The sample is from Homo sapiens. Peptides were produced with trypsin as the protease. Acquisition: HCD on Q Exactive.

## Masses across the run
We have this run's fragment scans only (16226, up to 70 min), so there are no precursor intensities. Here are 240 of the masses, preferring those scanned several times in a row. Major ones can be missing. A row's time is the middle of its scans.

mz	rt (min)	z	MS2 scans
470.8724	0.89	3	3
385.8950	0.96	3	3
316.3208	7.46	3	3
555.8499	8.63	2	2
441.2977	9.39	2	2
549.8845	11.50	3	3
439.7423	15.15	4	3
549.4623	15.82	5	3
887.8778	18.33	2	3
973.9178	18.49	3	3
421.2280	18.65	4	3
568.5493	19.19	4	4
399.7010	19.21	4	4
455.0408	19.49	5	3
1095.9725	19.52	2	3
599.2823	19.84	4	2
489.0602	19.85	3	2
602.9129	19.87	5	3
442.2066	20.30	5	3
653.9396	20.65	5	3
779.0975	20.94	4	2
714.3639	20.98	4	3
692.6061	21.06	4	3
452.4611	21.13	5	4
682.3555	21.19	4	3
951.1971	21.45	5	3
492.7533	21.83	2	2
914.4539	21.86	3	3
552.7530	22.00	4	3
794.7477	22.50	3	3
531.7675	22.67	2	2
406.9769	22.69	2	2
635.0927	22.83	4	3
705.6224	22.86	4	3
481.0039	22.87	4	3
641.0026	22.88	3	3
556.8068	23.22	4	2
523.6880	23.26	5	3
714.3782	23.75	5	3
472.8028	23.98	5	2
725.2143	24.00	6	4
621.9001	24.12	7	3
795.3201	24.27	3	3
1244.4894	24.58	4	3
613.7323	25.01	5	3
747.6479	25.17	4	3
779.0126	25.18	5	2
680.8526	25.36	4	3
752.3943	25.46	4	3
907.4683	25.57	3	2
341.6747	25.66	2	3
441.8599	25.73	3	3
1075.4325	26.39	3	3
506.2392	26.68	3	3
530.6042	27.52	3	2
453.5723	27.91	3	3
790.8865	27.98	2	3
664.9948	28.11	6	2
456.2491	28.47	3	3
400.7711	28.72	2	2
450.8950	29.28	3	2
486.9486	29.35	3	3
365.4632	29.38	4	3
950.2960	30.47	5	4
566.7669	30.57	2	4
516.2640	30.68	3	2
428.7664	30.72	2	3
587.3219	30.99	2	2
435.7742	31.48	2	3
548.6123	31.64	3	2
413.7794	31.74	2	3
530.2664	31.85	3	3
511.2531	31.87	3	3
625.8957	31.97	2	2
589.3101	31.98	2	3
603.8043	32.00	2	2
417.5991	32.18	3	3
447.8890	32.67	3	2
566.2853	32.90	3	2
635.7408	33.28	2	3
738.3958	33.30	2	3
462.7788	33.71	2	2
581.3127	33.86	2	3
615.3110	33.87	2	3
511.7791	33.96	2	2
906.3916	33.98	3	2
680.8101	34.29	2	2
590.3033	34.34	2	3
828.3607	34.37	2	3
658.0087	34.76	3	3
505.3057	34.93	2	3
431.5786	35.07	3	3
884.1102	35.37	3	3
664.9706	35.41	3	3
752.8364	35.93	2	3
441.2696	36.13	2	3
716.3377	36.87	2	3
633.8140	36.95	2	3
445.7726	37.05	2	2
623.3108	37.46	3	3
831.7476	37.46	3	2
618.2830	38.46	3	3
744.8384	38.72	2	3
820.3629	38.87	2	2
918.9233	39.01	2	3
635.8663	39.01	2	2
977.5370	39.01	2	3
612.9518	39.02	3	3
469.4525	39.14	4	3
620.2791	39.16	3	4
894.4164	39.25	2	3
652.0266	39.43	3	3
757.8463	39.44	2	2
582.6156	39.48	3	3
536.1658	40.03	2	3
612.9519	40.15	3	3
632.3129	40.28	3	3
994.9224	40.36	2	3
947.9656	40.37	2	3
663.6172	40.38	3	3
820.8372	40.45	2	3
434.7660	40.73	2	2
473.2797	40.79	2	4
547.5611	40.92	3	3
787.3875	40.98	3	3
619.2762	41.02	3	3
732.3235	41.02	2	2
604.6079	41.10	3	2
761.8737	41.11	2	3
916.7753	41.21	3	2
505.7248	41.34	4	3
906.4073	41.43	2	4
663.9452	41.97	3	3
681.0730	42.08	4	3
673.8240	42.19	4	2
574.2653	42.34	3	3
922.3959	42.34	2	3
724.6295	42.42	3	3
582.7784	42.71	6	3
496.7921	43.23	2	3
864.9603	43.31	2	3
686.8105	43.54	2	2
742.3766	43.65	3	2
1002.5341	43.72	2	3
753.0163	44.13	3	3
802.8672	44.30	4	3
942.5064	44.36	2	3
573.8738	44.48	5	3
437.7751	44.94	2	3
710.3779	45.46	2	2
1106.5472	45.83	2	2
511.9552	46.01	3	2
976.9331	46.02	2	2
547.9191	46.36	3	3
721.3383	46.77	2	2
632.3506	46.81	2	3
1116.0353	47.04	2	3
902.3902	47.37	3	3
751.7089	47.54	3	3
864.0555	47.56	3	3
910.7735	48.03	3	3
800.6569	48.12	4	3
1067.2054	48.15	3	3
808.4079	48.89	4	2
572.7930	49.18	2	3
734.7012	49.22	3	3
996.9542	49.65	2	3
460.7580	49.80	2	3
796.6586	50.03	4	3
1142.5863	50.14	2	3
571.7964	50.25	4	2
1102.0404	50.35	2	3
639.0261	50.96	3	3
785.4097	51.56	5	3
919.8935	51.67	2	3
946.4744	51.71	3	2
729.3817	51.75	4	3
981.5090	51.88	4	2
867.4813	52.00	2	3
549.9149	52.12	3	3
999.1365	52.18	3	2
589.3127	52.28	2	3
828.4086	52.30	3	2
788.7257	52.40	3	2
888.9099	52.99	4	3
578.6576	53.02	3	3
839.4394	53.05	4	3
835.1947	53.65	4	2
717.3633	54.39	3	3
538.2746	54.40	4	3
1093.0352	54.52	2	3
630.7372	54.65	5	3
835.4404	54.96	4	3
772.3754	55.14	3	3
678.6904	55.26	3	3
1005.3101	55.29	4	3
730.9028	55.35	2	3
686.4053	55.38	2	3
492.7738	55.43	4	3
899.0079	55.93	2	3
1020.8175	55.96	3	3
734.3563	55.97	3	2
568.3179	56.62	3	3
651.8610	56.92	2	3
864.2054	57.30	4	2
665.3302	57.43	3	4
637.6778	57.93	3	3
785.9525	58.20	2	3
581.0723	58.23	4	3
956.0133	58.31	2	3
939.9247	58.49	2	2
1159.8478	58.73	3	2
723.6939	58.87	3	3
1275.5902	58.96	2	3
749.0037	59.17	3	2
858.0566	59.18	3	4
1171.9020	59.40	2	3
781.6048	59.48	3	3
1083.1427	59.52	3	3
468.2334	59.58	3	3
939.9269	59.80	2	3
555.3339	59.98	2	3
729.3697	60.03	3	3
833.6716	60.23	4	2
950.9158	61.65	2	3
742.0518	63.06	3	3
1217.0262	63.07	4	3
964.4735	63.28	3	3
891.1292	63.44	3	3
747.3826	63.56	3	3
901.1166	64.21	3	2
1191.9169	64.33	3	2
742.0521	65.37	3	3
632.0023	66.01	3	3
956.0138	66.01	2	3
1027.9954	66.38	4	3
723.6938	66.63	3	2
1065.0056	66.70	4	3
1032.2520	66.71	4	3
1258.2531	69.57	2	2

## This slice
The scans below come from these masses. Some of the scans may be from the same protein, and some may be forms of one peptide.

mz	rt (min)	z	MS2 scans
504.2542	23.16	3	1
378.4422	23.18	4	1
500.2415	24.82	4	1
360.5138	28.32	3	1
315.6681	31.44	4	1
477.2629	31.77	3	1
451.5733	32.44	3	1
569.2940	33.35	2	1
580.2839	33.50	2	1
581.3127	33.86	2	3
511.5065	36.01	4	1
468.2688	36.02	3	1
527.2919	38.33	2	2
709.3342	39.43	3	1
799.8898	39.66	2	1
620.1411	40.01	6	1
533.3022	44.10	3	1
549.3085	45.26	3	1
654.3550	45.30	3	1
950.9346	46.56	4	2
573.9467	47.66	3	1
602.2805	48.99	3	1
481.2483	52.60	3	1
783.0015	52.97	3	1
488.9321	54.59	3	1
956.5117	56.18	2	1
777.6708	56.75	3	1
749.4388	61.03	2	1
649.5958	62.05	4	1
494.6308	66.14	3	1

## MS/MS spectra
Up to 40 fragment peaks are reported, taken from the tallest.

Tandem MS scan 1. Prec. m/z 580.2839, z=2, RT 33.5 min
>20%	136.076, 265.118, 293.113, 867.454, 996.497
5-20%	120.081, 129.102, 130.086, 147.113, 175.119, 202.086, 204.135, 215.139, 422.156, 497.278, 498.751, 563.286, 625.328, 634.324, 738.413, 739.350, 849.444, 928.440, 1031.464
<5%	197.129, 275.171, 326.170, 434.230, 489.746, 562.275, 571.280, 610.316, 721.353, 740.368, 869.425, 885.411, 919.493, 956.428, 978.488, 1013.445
Assignments: -
Assignment: none found

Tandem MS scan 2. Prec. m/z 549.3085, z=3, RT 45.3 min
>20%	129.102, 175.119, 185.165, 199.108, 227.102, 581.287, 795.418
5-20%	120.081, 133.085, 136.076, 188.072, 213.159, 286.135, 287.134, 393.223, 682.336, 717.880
Assignments: y1 (175.119), y3 (393.223), y5 (581.287), y6 (682.336), y7 (795.418), b2 (213.159), a2 (185.165), PE-CO internal (199.108), PE internal (227.102), F immonium (120.081)
Assignment: VIPELNGKLTGMAFR
Certainty: fairly high
Protein: Glyceraldehyde-3-phosphate dehydrogenase (GAPDH, P04406)

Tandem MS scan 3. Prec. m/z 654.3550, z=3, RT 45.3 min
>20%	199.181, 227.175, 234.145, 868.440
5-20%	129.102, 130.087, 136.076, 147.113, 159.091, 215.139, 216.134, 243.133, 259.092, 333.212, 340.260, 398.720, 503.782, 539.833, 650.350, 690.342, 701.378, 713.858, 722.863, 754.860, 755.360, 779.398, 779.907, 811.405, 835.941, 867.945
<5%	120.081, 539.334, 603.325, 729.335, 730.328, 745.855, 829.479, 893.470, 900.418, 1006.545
Assignments: y1 (147.113), y2 (234.145), y3 (333.212), y6 (650.350), y8 (893.470), y9 (1006.545), y9²⁺ (503.782), y12²⁺ (690.342), y13²⁺ (754.860), y14²⁺ (811.405), y15²⁺ (867.945), b2 (227.175), b3 (340.260), y1-H2O (129.102), y1-NH3 (130.087), y2-H2O (216.134), y4-NH3²⁺ (215.139), y7-CH4SO (701.378), y8-CH4SO (829.479), y13-CH4SO²⁺ (722.863), y13-H2O²⁺ (745.855), y14-CH4SO²⁺ (779.398), y15-CH4SO²⁺ (835.941), a2 (199.181), LE internal (243.133), EE internal (259.092), y13²⁺ M+1 (755.360), y14-CH4SO²⁺ M+1 (779.907), y15²⁺ M+1 (868.440)
Assignment: LLLLEEEDLKDM[Oxidation]GIVSK
Certainty: high
Protein: Mitogen-activated protein kinase kinase kinase 20 (MAP3K20, Q9NYL2)

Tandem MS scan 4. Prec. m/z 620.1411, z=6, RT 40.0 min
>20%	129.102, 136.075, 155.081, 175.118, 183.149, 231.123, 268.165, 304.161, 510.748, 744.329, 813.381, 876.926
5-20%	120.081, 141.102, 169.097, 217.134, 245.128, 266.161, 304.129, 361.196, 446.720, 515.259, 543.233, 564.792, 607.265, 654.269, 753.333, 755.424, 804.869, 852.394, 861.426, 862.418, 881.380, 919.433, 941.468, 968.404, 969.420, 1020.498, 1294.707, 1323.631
Assignments: y1 (175.118), y2 (304.161), y5 (607.265), y6 (744.329), y7 (881.380), y8 (968.404), y14²⁺ (813.381), b2 (266.161), b7 (861.426), b9²⁺ (515.259), b10²⁺ (564.792), b16²⁺ (876.926), y14-NH3²⁺ (804.869), PA-CO internal (141.102), PG internal (155.081), PA internal (169.097), PF-CO internal (217.134), PF internal (245.128), PAV internal (268.165), F immonium (120.081), Y immonium (136.075)
Assignment: KHPFYTSPAVVMAHGEQPIPGLINYSHHSTDER
Certainty: fairly high
Protein: Isoform 2 of Gephyrin (GPHN, Q9NQX3-2)

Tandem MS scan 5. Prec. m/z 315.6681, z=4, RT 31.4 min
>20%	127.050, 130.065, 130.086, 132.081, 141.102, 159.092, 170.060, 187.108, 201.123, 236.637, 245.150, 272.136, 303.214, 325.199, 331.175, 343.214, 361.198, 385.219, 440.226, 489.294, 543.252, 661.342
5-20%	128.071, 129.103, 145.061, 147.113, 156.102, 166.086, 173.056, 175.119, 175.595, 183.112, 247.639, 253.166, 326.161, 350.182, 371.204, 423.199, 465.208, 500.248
Assignments: y1 (147.113), y2 (303.214), y3 (489.294), y3²⁺ (245.150), y5 (661.342), y5²⁺ (331.175), b3 (385.219), b4 (500.248), y1-H2O (129.103), y1-NH3 (130.086), y3-NH3²⁺ (236.637), a2 (201.123), GD-CO internal (145.061), GD internal (173.056), RD internal (272.136), RDV internal (371.204), W immonium (159.092)
Assignment: DLRDVGDWRK
Certainty: high
Protein: Troponin I, fast skeletal muscle (TNNI2, P48788)

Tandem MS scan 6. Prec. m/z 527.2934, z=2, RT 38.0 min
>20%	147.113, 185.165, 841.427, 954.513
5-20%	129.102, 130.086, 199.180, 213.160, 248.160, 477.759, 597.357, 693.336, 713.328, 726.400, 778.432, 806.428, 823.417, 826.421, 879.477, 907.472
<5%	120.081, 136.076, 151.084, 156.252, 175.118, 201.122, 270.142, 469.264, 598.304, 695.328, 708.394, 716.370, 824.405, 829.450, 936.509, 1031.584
Assignments: y1 (175.118), y6 (713.328), y7 (841.427), y8 (954.513), y8²⁺ (477.759), b2 (213.160), y6-H2O (695.328), y7-H2O (823.417), y7-NH3 (824.405), y8-H2O (936.509), a2 (185.165)
Assignment: VLKAQSDHR
Certainty: medium
Protein: Ubiquitin carboxyl-terminal hydrolase 34 (USP34, Q70CQ2), if the peptide is right

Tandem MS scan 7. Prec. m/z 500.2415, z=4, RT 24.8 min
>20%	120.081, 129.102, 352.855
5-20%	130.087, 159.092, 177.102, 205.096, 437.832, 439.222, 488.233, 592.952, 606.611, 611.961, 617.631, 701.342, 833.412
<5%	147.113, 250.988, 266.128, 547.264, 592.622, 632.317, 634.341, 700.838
Assignments: y1 (147.113), y5 (634.341), y7²⁺ (439.222), y9²⁺ (547.264), y11²⁺ (632.317), y12²⁺ (700.838), y15²⁺ (833.412), y17³⁺ (617.631), b2 (205.096), y1-H2O (129.102), y1-NH3 (130.087), y4-H2O (488.233), a2 (177.102), F immonium (120.081), W immonium (159.092), y12²⁺ M+1 (701.342)
Assignment: FGQGAHHGLSEGWKETEK
Certainty: high
Protein: Suprabasin (SBSN, Q6UWP8)

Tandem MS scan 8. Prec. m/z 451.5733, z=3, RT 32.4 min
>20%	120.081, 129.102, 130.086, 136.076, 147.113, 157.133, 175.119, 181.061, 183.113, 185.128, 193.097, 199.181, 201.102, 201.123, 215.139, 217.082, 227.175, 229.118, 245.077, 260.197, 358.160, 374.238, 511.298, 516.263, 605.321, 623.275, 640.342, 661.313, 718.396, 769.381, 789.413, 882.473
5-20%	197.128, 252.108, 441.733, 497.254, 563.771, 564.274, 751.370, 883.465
Assignments: y1 (147.113), y2 (260.197), y3 (374.238), y4 (511.298), y5 (640.342), y6 (769.381), y7 (882.473), y7²⁺ (441.733), y9²⁺ (563.771), b2 (227.175), y1-H2O (129.102), y1-NH3 (130.086), y6-H2O (751.370), y8-H2O²⁺ (497.254), a2 (199.181), LDE internal (358.160), y9²⁺ M+1 (564.274)
Assignment: ILDEIEEHNIK
Certainty: high
Protein: Septin-2 (SEPTIN2, Q15019)

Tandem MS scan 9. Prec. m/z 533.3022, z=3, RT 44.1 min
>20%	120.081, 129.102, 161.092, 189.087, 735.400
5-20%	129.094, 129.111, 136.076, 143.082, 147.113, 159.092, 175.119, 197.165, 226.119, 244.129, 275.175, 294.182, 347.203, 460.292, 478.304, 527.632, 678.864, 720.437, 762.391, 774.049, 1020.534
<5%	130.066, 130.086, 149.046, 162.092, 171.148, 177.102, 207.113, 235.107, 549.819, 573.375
Assignments: y1 (175.119), y3 (347.203), y4 (460.292), y5 (573.375), y6 (720.437), y9²⁺ (549.819), y11²⁺ (678.864), y12²⁺ (735.400), precursor-NH3³⁺ (527.632), F immonium (120.081)
Assignment: KIEEIKDFLLTAR plus a sodium ion in place of a proton (+21.982 Da), site not determined
Certainty: fairly high
Protein: Large ribosomal subunit protein eL38 (RPL38, P63173)

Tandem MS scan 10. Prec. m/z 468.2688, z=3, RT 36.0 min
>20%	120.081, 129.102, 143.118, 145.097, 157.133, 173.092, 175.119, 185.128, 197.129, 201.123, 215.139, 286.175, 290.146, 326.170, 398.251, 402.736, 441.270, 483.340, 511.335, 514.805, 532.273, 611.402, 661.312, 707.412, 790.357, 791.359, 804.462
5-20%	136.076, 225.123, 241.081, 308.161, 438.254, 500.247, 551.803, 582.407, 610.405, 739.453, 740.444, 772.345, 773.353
Assignments: y6 (707.412), y7 (804.462), y7²⁺ (402.736), y8²⁺ (438.254), y1-H2O (129.102), b2-H2O (225.123), b3-H2O (326.170), a2 (215.139)
Assignment: EITALAPSTMKIK
Certainty: medium
Protein: Actin, cytoplasmic 1 (ACTB, P60709) (or a close relative), if the peptide is right
Further peaks fit a co-eluting peptide: RIQLVEEELDR [z=3] - y1 (175.119), y2 (290.146), b3 (398.251), b4 (511.335), y4 (532.273), b5 (610.405), y5 (661.312), y6 (790.357)

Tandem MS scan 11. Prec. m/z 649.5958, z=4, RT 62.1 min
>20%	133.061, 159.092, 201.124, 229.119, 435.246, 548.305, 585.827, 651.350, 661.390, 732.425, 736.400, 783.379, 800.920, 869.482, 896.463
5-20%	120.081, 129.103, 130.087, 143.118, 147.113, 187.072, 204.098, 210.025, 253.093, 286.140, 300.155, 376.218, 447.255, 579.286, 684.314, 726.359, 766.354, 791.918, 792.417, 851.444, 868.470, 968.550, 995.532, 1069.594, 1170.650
Assignments: y1 (147.113), y3 (376.218), y4 (447.255), y5 (548.305), y6 (661.390), y7 (732.425), y8 (869.482), y8²⁺ (435.246), y9 (968.550), y10 (1069.594), y11 (1170.650), y11²⁺ (585.827), y12²⁺ (651.350), y14²⁺ (736.400), y15²⁺ (800.920), b5 (579.286), b6 (726.359), b7 (783.379), b8 (896.463), b9 (995.532), y1-H2O (129.103), y1-NH3 (130.087), y15-H2O²⁺ (791.918), y15-NH3²⁺ (792.417), b7-NH3 (766.354), a8 (868.470), EG internal (187.072), TV internal (201.124), VE internal (229.119), HD internal (253.093), VEG internal (286.140), EGL internal (300.155), F immonium (120.081)
Assignment: VIHDNFGIVEGLMTTVHAITATQK
Certainty: high
Protein: Glyceraldehyde-3-phosphate dehydrogenase (GAPDH, P04406)

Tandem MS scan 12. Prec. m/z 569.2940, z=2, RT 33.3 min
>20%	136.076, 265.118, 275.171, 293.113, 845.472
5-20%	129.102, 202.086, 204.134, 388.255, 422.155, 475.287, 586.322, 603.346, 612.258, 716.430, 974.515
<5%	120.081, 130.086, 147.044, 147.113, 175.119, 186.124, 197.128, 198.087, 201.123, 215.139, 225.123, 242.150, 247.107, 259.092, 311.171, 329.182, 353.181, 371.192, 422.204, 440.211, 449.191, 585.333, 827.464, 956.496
Assignments: y1 (147.113), y2 (204.134), y3 (275.171), y4 (388.255), y5 (475.287), y6 (603.346), y7 (716.430), y8 (845.472), y9 (974.515), b2 (293.113), b3 (422.155), y1-H2O (129.102), y1-NH3 (130.086), y2-H2O (186.124), y6-H2O (585.333), y6-NH3 (586.322), y8-H2O (827.464), y9-H2O (956.496), a2 (265.118), SL internal (201.123), LQ internal (242.150), EE internal (259.092), LQS-H2O internal (311.171), LQS internal (329.182), ELQ-H2O internal (353.181), ELQ internal (371.192), Y immonium (136.076)
Assignment: YEELQSLAGK
Certainty: high
Protein: Keratin, type II cytoskeletal 8 (KRT8, P05787) (or a close relative)

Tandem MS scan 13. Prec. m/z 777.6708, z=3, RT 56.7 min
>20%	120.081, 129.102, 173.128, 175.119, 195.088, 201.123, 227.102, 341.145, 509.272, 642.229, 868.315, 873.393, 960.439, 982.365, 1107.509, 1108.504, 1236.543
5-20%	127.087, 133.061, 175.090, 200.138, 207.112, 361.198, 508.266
Assignments: y1 (175.119), y2 (361.198), y3 (508.266), y7 (960.439), y8 (1107.509), y9 (1236.543), b2 (195.088), b6 (642.229), b9 (982.365), EP internal (227.102), PEN internal (341.145), F immonium (120.081), y8 M+1 (1108.504)
Assignment: GHSAC[Carbamidomethyl]EPENLEFSSFMFWR
Certainty: high
Protein: RNA-binding protein NOB1 (NOB1, Q9ULX3)

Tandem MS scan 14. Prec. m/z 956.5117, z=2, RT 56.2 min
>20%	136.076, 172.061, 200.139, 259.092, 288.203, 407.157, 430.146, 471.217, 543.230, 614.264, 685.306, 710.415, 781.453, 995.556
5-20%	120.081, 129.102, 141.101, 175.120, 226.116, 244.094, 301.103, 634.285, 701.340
Assignments: y1 (175.120), y2 (288.203), y6 (710.415), y7 (781.453), y9 (995.556), b4 (471.217), b5 (634.285), a2 (200.139), NE internal (244.094), NEY internal (407.157), Y immonium (136.076)
Assignment: NINEYLAVVDAPPLDLR
Certainty: fairly high
Protein: FAD-dependent oxidoreductase domain-containing protein 1 (FOXRED1, Q96CU9)

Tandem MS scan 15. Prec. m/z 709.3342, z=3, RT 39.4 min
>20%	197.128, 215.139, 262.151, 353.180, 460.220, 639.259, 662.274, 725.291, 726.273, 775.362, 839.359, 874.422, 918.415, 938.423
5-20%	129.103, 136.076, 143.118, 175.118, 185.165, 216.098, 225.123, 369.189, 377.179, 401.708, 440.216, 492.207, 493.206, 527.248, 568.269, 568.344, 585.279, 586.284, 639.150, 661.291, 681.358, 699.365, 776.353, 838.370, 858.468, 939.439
Assignments: y1 (175.118), y2 (262.151), y3 (377.179), y4 (492.207), y6 (726.273), y7 (839.359), y8 (938.423), b5 (586.284), b6 (699.365), y6-CH4SO (662.274), y7-CH4SO (775.362), y8-CH4SO (874.422), b2-H2O (225.123), b3-H2O (353.180), b4-H2O (440.216), b5-H2O (568.269), b6-H2O (681.358), a2 (215.139), QS internal (216.098)
Assignment: ELQSQISDTSVVLSM[Oxidation]DN[Deamidated]SR
Certainty: high
Protein: Keratin, type II cytoskeletal 8 (KRT8, P05787) (or a close relative)

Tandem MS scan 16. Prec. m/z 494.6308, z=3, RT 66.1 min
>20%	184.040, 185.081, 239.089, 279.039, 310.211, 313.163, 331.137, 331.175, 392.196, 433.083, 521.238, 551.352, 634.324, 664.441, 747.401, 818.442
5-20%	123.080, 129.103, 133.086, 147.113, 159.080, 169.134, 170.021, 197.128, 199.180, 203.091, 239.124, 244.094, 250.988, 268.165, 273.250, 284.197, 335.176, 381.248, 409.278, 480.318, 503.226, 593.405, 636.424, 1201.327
Assignments: y1 (147.113), y3 (335.176), y4 (392.196), y5 (521.238), y6 (634.324), y7 (747.401), y8 (818.442), b3 (268.165), b4 (381.248), b5 (480.318), b6 (551.352), b7 (664.441), y1-H2O (129.103), y5-H2O (503.226), EGG internal (244.094), LVA internal (284.197), PVL internal (310.211), PVLV internal (409.278), PVLVAL internal (593.405)
Assignment: APVLVALALIEGGMK
Certainty: high
Protein: Protein tyrosine phosphatase type IVA 1 (PTP4A1, Q93096)

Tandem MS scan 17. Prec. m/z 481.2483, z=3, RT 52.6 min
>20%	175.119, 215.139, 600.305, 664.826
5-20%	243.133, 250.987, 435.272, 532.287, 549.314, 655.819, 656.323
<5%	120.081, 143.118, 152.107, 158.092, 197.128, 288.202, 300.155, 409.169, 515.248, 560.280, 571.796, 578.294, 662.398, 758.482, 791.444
Assignments: y1 (175.119), y2 (288.202), y3 (435.272), y4 (549.314), y5 (662.398), y6 (791.444), y8²⁺ (515.248), y9²⁺ (571.796), y10²⁺ (600.305), y11²⁺ (664.826), b2 (243.133), b3 (300.155), y1-NH3 (158.092), y4-NH3 (532.287), y11-H2O²⁺ (655.819), a2 (215.139), GLTD[Cation:Na] internal (409.169), F immonium (120.081), y11-H2O²⁺ M+1 (656.323)
Assignment: LEGLTDEINFLR with a sodium ion in place of a proton (+21.982 Da) (unlocalised)
Certainty: fairly high
Protein: Keratin, type II cytoskeletal 8 (KRT8, P05787) (or a close relative)

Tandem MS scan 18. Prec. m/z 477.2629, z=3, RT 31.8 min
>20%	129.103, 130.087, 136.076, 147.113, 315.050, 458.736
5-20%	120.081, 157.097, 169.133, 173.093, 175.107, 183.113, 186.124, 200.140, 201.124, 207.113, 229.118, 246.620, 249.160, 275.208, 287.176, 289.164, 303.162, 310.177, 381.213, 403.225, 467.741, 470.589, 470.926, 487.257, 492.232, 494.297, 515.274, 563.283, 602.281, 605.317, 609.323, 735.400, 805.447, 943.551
Assignments: -
Assignment: no confident match

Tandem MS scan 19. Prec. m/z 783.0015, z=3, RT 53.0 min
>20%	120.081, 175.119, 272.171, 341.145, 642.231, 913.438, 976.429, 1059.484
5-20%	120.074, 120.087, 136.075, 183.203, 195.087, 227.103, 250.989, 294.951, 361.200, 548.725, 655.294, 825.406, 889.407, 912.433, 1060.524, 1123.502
Against scan 13, the neutral mass is about 15.99 Da heavier. The peaks in common include scan 13's b2, b6, y1 and y2. Moved by the same mass: scan 13's y7 to 976.429, y8 to 1123.502.
Assignments: y1 (175.119), y2 (361.200), y4 (655.294), y6 (889.407), y7 (976.429), y8 (1123.502), b2 (195.087), b6 (642.231), y6-CH4SO (825.406), y7-CH4SO (912.433), EP internal (227.103), PEN internal (341.145), F immonium (120.081)
Assignment: GHSAC[Carbamidomethyl]EPENLEFSSFM[Oxidation]FWR
Certainty: fairly high
Protein: RNA-binding protein NOB1 (NOB1, Q9ULX3)

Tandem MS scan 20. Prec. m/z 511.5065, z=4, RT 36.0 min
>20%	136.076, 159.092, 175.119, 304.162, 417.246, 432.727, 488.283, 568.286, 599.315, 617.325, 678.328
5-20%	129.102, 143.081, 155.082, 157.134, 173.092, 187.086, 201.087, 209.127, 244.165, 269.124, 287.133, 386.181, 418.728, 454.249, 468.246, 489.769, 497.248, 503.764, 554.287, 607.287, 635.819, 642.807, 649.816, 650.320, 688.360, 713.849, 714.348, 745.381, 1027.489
Assignments: y1 (175.119), y2 (304.162), y3 (417.246), y3²⁺ (209.127), y4 (488.283), y5 (617.325), y6 (688.360), y7 (745.381), b2 (143.081), b4 (386.181), b9²⁺ (432.727), b10²⁺ (468.246), b11²⁺ (503.764), b12²⁺ (568.286), b13²⁺ (649.816), b14²⁺ (678.328), b15²⁺ (713.849), y2-NH3 (287.133), y5-H2O (599.315), b5-NH3 (497.248), AE-CO internal (173.092), AE internal (201.087), Y immonium (136.076), W immonium (159.092), b13²⁺ M+1 (650.320), b15²⁺ M+1 (714.348)
Assignment: AAWGKVGGHAAEYGAEALER
Certainty: high
Protein: Hemoglobin subunit alpha (HBA, P01966, Bos taurus) (or a close relative), a common contaminant

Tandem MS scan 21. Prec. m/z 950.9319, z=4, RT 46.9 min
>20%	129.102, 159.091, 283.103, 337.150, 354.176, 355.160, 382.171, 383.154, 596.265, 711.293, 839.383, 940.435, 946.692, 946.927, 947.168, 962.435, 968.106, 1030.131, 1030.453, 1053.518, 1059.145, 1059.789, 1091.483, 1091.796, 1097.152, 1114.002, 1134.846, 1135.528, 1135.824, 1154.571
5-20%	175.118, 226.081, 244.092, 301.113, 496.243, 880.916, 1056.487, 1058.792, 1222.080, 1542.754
Assignments: -
Assignment: not identified

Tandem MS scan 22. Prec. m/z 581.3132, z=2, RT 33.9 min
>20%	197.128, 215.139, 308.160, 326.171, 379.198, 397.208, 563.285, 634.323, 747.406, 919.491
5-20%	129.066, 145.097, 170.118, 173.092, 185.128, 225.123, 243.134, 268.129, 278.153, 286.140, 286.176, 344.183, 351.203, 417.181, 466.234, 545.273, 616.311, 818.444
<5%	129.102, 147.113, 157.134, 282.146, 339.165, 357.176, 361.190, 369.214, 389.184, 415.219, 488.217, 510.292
Assignments: y1 (147.113), y2 (278.153), y3 (379.198), y4 (466.234), y5 (563.285), y5²⁺ (282.146), y6 (634.323), y7 (747.406), y8 (818.444), y9 (919.491), b2 (243.134), b3 (344.183), b4 (415.219), y1-H2O (129.102), y3-H2O (361.190), y5-H2O (545.273), y6-H2O (616.311), b2-H2O (225.123), b3-H2O (326.171), b4-H2O (397.208), b5-H2O (510.292), a2 (215.139), TA-CO internal (145.097), AL-CO internal (157.134), TA internal (173.092), AL internal (185.128), PST-H2O internal (268.129), PST internal (286.140), ITA internal (286.176), APST internal (357.176), LAPS internal (369.214), PSTM internal (417.181)
Assignment: EITALAPSTMK
Certainty: high
Protein: Actin, cytoplasmic 1 (ACTB, P60709) (or a close relative)

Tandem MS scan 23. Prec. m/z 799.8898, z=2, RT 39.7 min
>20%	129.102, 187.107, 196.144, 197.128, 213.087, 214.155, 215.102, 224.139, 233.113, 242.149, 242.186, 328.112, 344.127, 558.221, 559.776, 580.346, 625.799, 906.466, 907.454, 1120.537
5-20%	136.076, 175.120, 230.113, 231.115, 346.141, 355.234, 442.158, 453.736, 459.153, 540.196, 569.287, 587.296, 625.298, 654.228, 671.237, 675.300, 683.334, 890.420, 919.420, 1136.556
Assignments: y2 (233.113), y6 (675.300), b2 (242.149), b3 (355.234), b10 (1136.556), y2-H2O (215.102), b2-H2O (224.139), b5-NH3 (580.346), b8-H2O (906.466), b8-NH3 (907.454), b8-H2O²⁺ (453.736), b10-H2O²⁺ (559.776), b11-H2O²⁺ (625.298), a2 (214.155), PD internal (213.087), MV internal (231.115), LK internal (242.186), PDD internal (328.112), PDM internal (344.127), DMV internal (346.141), NPDD internal (442.158), DPDM internal (459.153), PDDPD internal (540.196), PDMVD internal (558.221), PDDPDM internal (671.237)
Assignment: QILKNPDDPDMVDV
Certainty: fairly high
Protein: Filaggrin (FLG, P20930)

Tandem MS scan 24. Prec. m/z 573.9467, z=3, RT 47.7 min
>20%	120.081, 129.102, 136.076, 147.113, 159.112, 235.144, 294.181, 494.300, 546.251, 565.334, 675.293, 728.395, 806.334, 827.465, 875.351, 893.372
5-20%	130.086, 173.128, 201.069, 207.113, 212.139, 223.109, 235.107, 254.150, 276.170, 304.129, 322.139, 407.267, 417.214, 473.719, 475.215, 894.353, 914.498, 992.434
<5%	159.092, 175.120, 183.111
Assignments: y1 (147.113), y2 (294.181), y3 (407.267), y4 (494.300), y5 (565.334), y6 (728.395), y7 (827.465), y8 (914.498), b5 (475.215), b6 (546.251), b7 (675.293), b8 (806.334), b9 (893.372), b10 (992.434), y1-H2O (129.102), y1-NH3 (130.086), y2-H2O (276.170), b9-H2O (875.351), YA-CO internal (207.113), YA internal (235.107), YAS-H2O internal (304.129), YAS internal (322.139), F immonium (120.081), Y immonium (136.076)
Assignment: KGDSSAEMSVYASLFK
Certainty: high
Protein: Mitogen-activated protein kinase kinase kinase 20 (MAP3K20, Q9NYL2)

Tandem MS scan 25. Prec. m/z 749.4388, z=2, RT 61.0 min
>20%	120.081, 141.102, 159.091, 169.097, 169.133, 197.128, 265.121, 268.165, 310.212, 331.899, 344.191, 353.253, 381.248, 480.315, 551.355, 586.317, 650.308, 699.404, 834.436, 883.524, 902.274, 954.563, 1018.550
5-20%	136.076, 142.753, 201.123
Relative to scan 16, the neutral mass is about 15.99 Da heavier. Recurring here: scan 16's b3, b4, b5 and b6. Moved by the same mass: scan 16's y6 to 650.308, y8 to 834.436.
Assignments: y6 (650.308), y8 (834.436), y10 (1018.550), b2 (169.097), b3 (268.165), b4 (381.248), b5 (480.315), b6 (551.355), y4-CH4SO (344.191), y6-CH4SO (586.317), y7-CH4SO (699.404), y9-CH4SO (883.524), y10-CH4SO (954.563), a2 (141.102), a4 (353.253), PV-CO internal (169.133), PV internal (197.128), PVL internal (310.212)
Assignment: APVLVALALIEGGM[Oxidation]K
Certainty: high
Protein: Protein tyrosine phosphatase type IVA 1 (PTP4A1, Q93096)

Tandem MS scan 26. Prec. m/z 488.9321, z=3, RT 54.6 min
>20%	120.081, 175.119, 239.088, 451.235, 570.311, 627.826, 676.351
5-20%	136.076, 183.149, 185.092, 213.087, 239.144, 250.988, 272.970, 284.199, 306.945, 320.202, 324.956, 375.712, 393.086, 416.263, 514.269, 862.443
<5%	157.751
Assignments: y1 (175.119), y4 (416.263), y10²⁺ (570.311), y11²⁺ (627.826), y12²⁺ (676.351), y12³⁺ (451.235), y8-NH3 (862.443), a2 (183.149), PD-CO internal (185.092), PD internal (213.087), F immonium (120.081)
Assignment: LPDIFEAQIAGLR and a sodium ion in place of a proton (+21.982 Da), position not fixed by the fragments
Certainty: low
Protein: Keratin, type II cytoskeletal 7 (KRT7, P08729) (or a close relative), if the peptide is right

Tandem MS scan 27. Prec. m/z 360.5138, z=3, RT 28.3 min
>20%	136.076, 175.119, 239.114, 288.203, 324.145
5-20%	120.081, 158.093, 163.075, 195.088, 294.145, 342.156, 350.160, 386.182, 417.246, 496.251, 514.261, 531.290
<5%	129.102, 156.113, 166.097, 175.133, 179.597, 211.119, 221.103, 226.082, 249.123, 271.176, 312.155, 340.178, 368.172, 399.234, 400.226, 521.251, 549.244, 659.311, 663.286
Assignments: y1 (175.119), y2 (288.203), y3 (417.246), y4 (531.290), b2 (239.114), b3 (386.182), b4 (549.244), b5 (663.286), y1-NH3 (158.093), y2-NH3 (271.176), y3-H2O (399.234), y4-NH3 (514.261), b2-H2O (221.103), b3-H2O (368.172), a2 (211.119), a4 (521.251), TF internal (249.123), F immonium (120.081), Y immonium (136.076)
Assignment: HTFYNELR
Certainty: high
Protein: Actin, cytoplasmic 1 (ACTB, P60709) (or a close relative)

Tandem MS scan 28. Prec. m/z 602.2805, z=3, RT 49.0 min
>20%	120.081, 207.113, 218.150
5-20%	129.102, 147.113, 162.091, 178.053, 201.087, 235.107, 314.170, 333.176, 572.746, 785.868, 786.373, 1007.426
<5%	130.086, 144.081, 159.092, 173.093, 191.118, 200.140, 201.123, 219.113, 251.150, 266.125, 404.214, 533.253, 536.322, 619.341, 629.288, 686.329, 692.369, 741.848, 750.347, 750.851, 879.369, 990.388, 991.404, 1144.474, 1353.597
Assignments: y1 (147.113), y2 (218.150), y3 (333.176), y4 (404.214), y5 (533.253), y7 (879.369), y8 (1007.426), y9 (1144.474), y9²⁺ (572.746), y10²⁺ (629.288), y12²⁺ (750.347), y13²⁺ (785.868), b2 (235.107), y1-H2O (129.102), y1-NH3 (130.086), y2-H2O (200.140), y2-NH3 (201.123), y8-NH3 (990.388), a2 (207.113), AE-CO internal (173.093), FA-CO internal (191.118), AE internal (201.087), FA internal (219.113), LH internal (251.150), HQ internal (266.125), AEL internal (314.170), F immonium (120.081), W immonium (159.092), y12²⁺ M+1 (750.851), y13²⁺ M+1 (786.373)
Assignment: SFAELLHQC[Carbamidomethyl]WEADAK
Certainty: high
Protein: Mitogen-activated protein kinase kinase kinase 20 (MAP3K20, Q9NYL2)

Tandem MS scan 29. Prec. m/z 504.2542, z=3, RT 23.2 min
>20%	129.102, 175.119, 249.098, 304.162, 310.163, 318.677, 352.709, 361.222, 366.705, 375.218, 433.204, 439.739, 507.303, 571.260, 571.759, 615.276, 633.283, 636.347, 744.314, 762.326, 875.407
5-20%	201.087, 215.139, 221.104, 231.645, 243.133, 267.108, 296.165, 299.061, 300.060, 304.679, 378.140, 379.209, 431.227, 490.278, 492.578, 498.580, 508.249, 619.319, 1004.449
Assignments: y1 (175.119), y2 (304.162), y3 (433.204), y5 (633.283), y6 (762.326), y7 (875.407), y8 (1004.449), y9²⁺ (571.260), b4 (507.303), b5 (636.347), b5²⁺ (318.677), b6²⁺ (375.218), b7²⁺ (439.739), y5-H2O (615.276), y6-H2O (744.314), b4-NH3 (490.278), b5-NH3 (619.319), b5-NH3²⁺ (310.163), b6-NH3²⁺ (366.705), b7-NH3²⁺ (431.227), precursor-NH3³⁺ (498.580), EA internal (201.087), EL-CO internal (215.139), EL internal (243.133), HE-H2O internal (249.098), HE internal (267.108), LQH internal (379.209), LQHE internal (508.249), y9²⁺ M+1 (571.759)
Assignment: KLQHELEEAEER
Certainty: high
Protein: Myosin-2 (MYH2, Q9UKX2) (or a close relative)

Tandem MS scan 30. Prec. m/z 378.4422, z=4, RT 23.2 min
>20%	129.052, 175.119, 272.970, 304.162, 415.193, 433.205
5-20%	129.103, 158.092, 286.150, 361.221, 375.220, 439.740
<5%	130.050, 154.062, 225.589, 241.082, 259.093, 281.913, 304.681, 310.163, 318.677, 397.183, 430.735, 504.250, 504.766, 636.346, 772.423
The same neutral mass as scan 29, in a different charge state and at about the same time. The peaks in common include scan 29's b5, b5²⁺, b6²⁺, b7²⁺, y1, y2 and y3.
Assignments: y1 (175.119), y2 (304.162), y3 (433.205), b5 (636.346), b5²⁺ (318.677), b6²⁺ (375.220), b7²⁺ (439.740), y1-NH3 (158.092), y2-H2O (286.150), y3-H2O (415.193), b5-NH3²⁺ (310.163), b7-H2O²⁺ (430.735), EE-H2O internal (241.082), EE internal (259.093)
Assignment: KLQHELEEAEER
Certainty: high
Protein: Myosin-2 (MYH2, Q9UKX2) (or a close relative)

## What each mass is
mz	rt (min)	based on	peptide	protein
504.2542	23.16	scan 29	KLQHELEEAEER	MYH2 (or a close relative)
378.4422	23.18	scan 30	KLQHELEEAEER	MYH2 (or a close relative)
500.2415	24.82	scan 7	FGQGAHHGLSEGWKETEK	SBSN
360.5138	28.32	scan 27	HTFYNELR	ACTB (or a close relative)
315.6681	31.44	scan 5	DLRDVGDWRK	TNNI2
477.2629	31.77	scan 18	unknown	-
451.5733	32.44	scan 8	ILDEIEEHNIK	SEPTIN2
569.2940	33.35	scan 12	YEELQSLAGK	KRT8 (or a close relative)
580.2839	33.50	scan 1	unknown	-
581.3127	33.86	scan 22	EITALAPSTMK	ACTB (or a close relative)
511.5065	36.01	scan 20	AAWGKVGGHAAEYGAEALER	HBA of Bos taurus (or a close relative), a contaminant
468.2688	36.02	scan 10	EITALAPSTMKIK (uncertain)	ACTB (or a close relative), if the peptide is right
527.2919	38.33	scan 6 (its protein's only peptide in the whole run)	VLKAQSDHR (uncertain)	USP34, if the peptide is right (rests on one peptide)
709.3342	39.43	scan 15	ELQSQISDTSVVLSM[Oxidation]DN[Deamidated]SR	KRT8 (or a close relative)
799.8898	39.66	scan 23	QILKNPDDPDMVDV	FLG
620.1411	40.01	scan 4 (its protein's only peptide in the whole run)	KHPFYTSPAVVMAHGEQPIPGLINYSHHSTDER	GPHN (rests on one peptide)
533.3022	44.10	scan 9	KIEEIKDFLLTAR + a sodium ion in place of a proton (+21.982 Da) (site open)	RPL38
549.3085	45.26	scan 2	VIPELNGKLTGMAFR	GAPDH
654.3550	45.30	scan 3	LLLLEEEDLKDM[Oxidation]GIVSK	MAP3K20
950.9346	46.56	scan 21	unknown	-
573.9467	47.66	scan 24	KGDSSAEMSVYASLFK	MAP3K20
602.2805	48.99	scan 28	SFAELLHQC[Carbamidomethyl]WEADAK	MAP3K20
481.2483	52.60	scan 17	LEGLTDEINFLR and a sodium ion in place of a proton (+21.982 Da), position not fixed by the fragments	KRT8 (or a close relative)
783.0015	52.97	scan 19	GHSAC[Carbamidomethyl]EPENLEFSSFM[Oxidation]FWR	NOB1
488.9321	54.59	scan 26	LPDIFEAQIAGLR with a sodium ion in place of a proton (+21.982 Da) (unlocalised) (only a guess)	KRT7 (or a close relative), if the peptide is right
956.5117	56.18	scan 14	NINEYLAVVDAPPLDLR	FOXRED1
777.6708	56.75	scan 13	GHSAC[Carbamidomethyl]EPENLEFSSFMFWR	NOB1
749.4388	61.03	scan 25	APVLVALALIEGGM[Oxidation]K	PTP4A1
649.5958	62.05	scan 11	VIHDNFGIVEGLMTTVHAITATQK	GAPDH
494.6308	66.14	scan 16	APVLVALALIEGGMK	PTP4A1

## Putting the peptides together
- Scans 2 and 11: 2 peptides of Glyceraldehyde-3-phosphate dehydrogenase (GAPDH, P04406). These scans cover residues 163-186 and 220-234 of its 335 residues.
- Scans 3, 24 and 28: 3 peptides of Mitogen-activated protein kinase kinase kinase 20 (MAP3K20, Q9NYL2). These scans cover residues 234-248, 354-369 and 378-394 of its 800 residues.
- Scans 12, 15 and 17: 3 peptides of Keratin, type II cytoskeletal 8 (KRT8, P05787). These scans cover residues 214-225, 234-252 and 286-295 of its 483 residues. 1 of the peptides could also come from a close relative.
- Scans 22 and 27: 2 peptides of Actin, cytoplasmic 1 (ACTB, P60709). These scans cover residues 88-95 and 316-326 of its 375 residues. Each could also come from a close relative. Scan 10 may belong here too.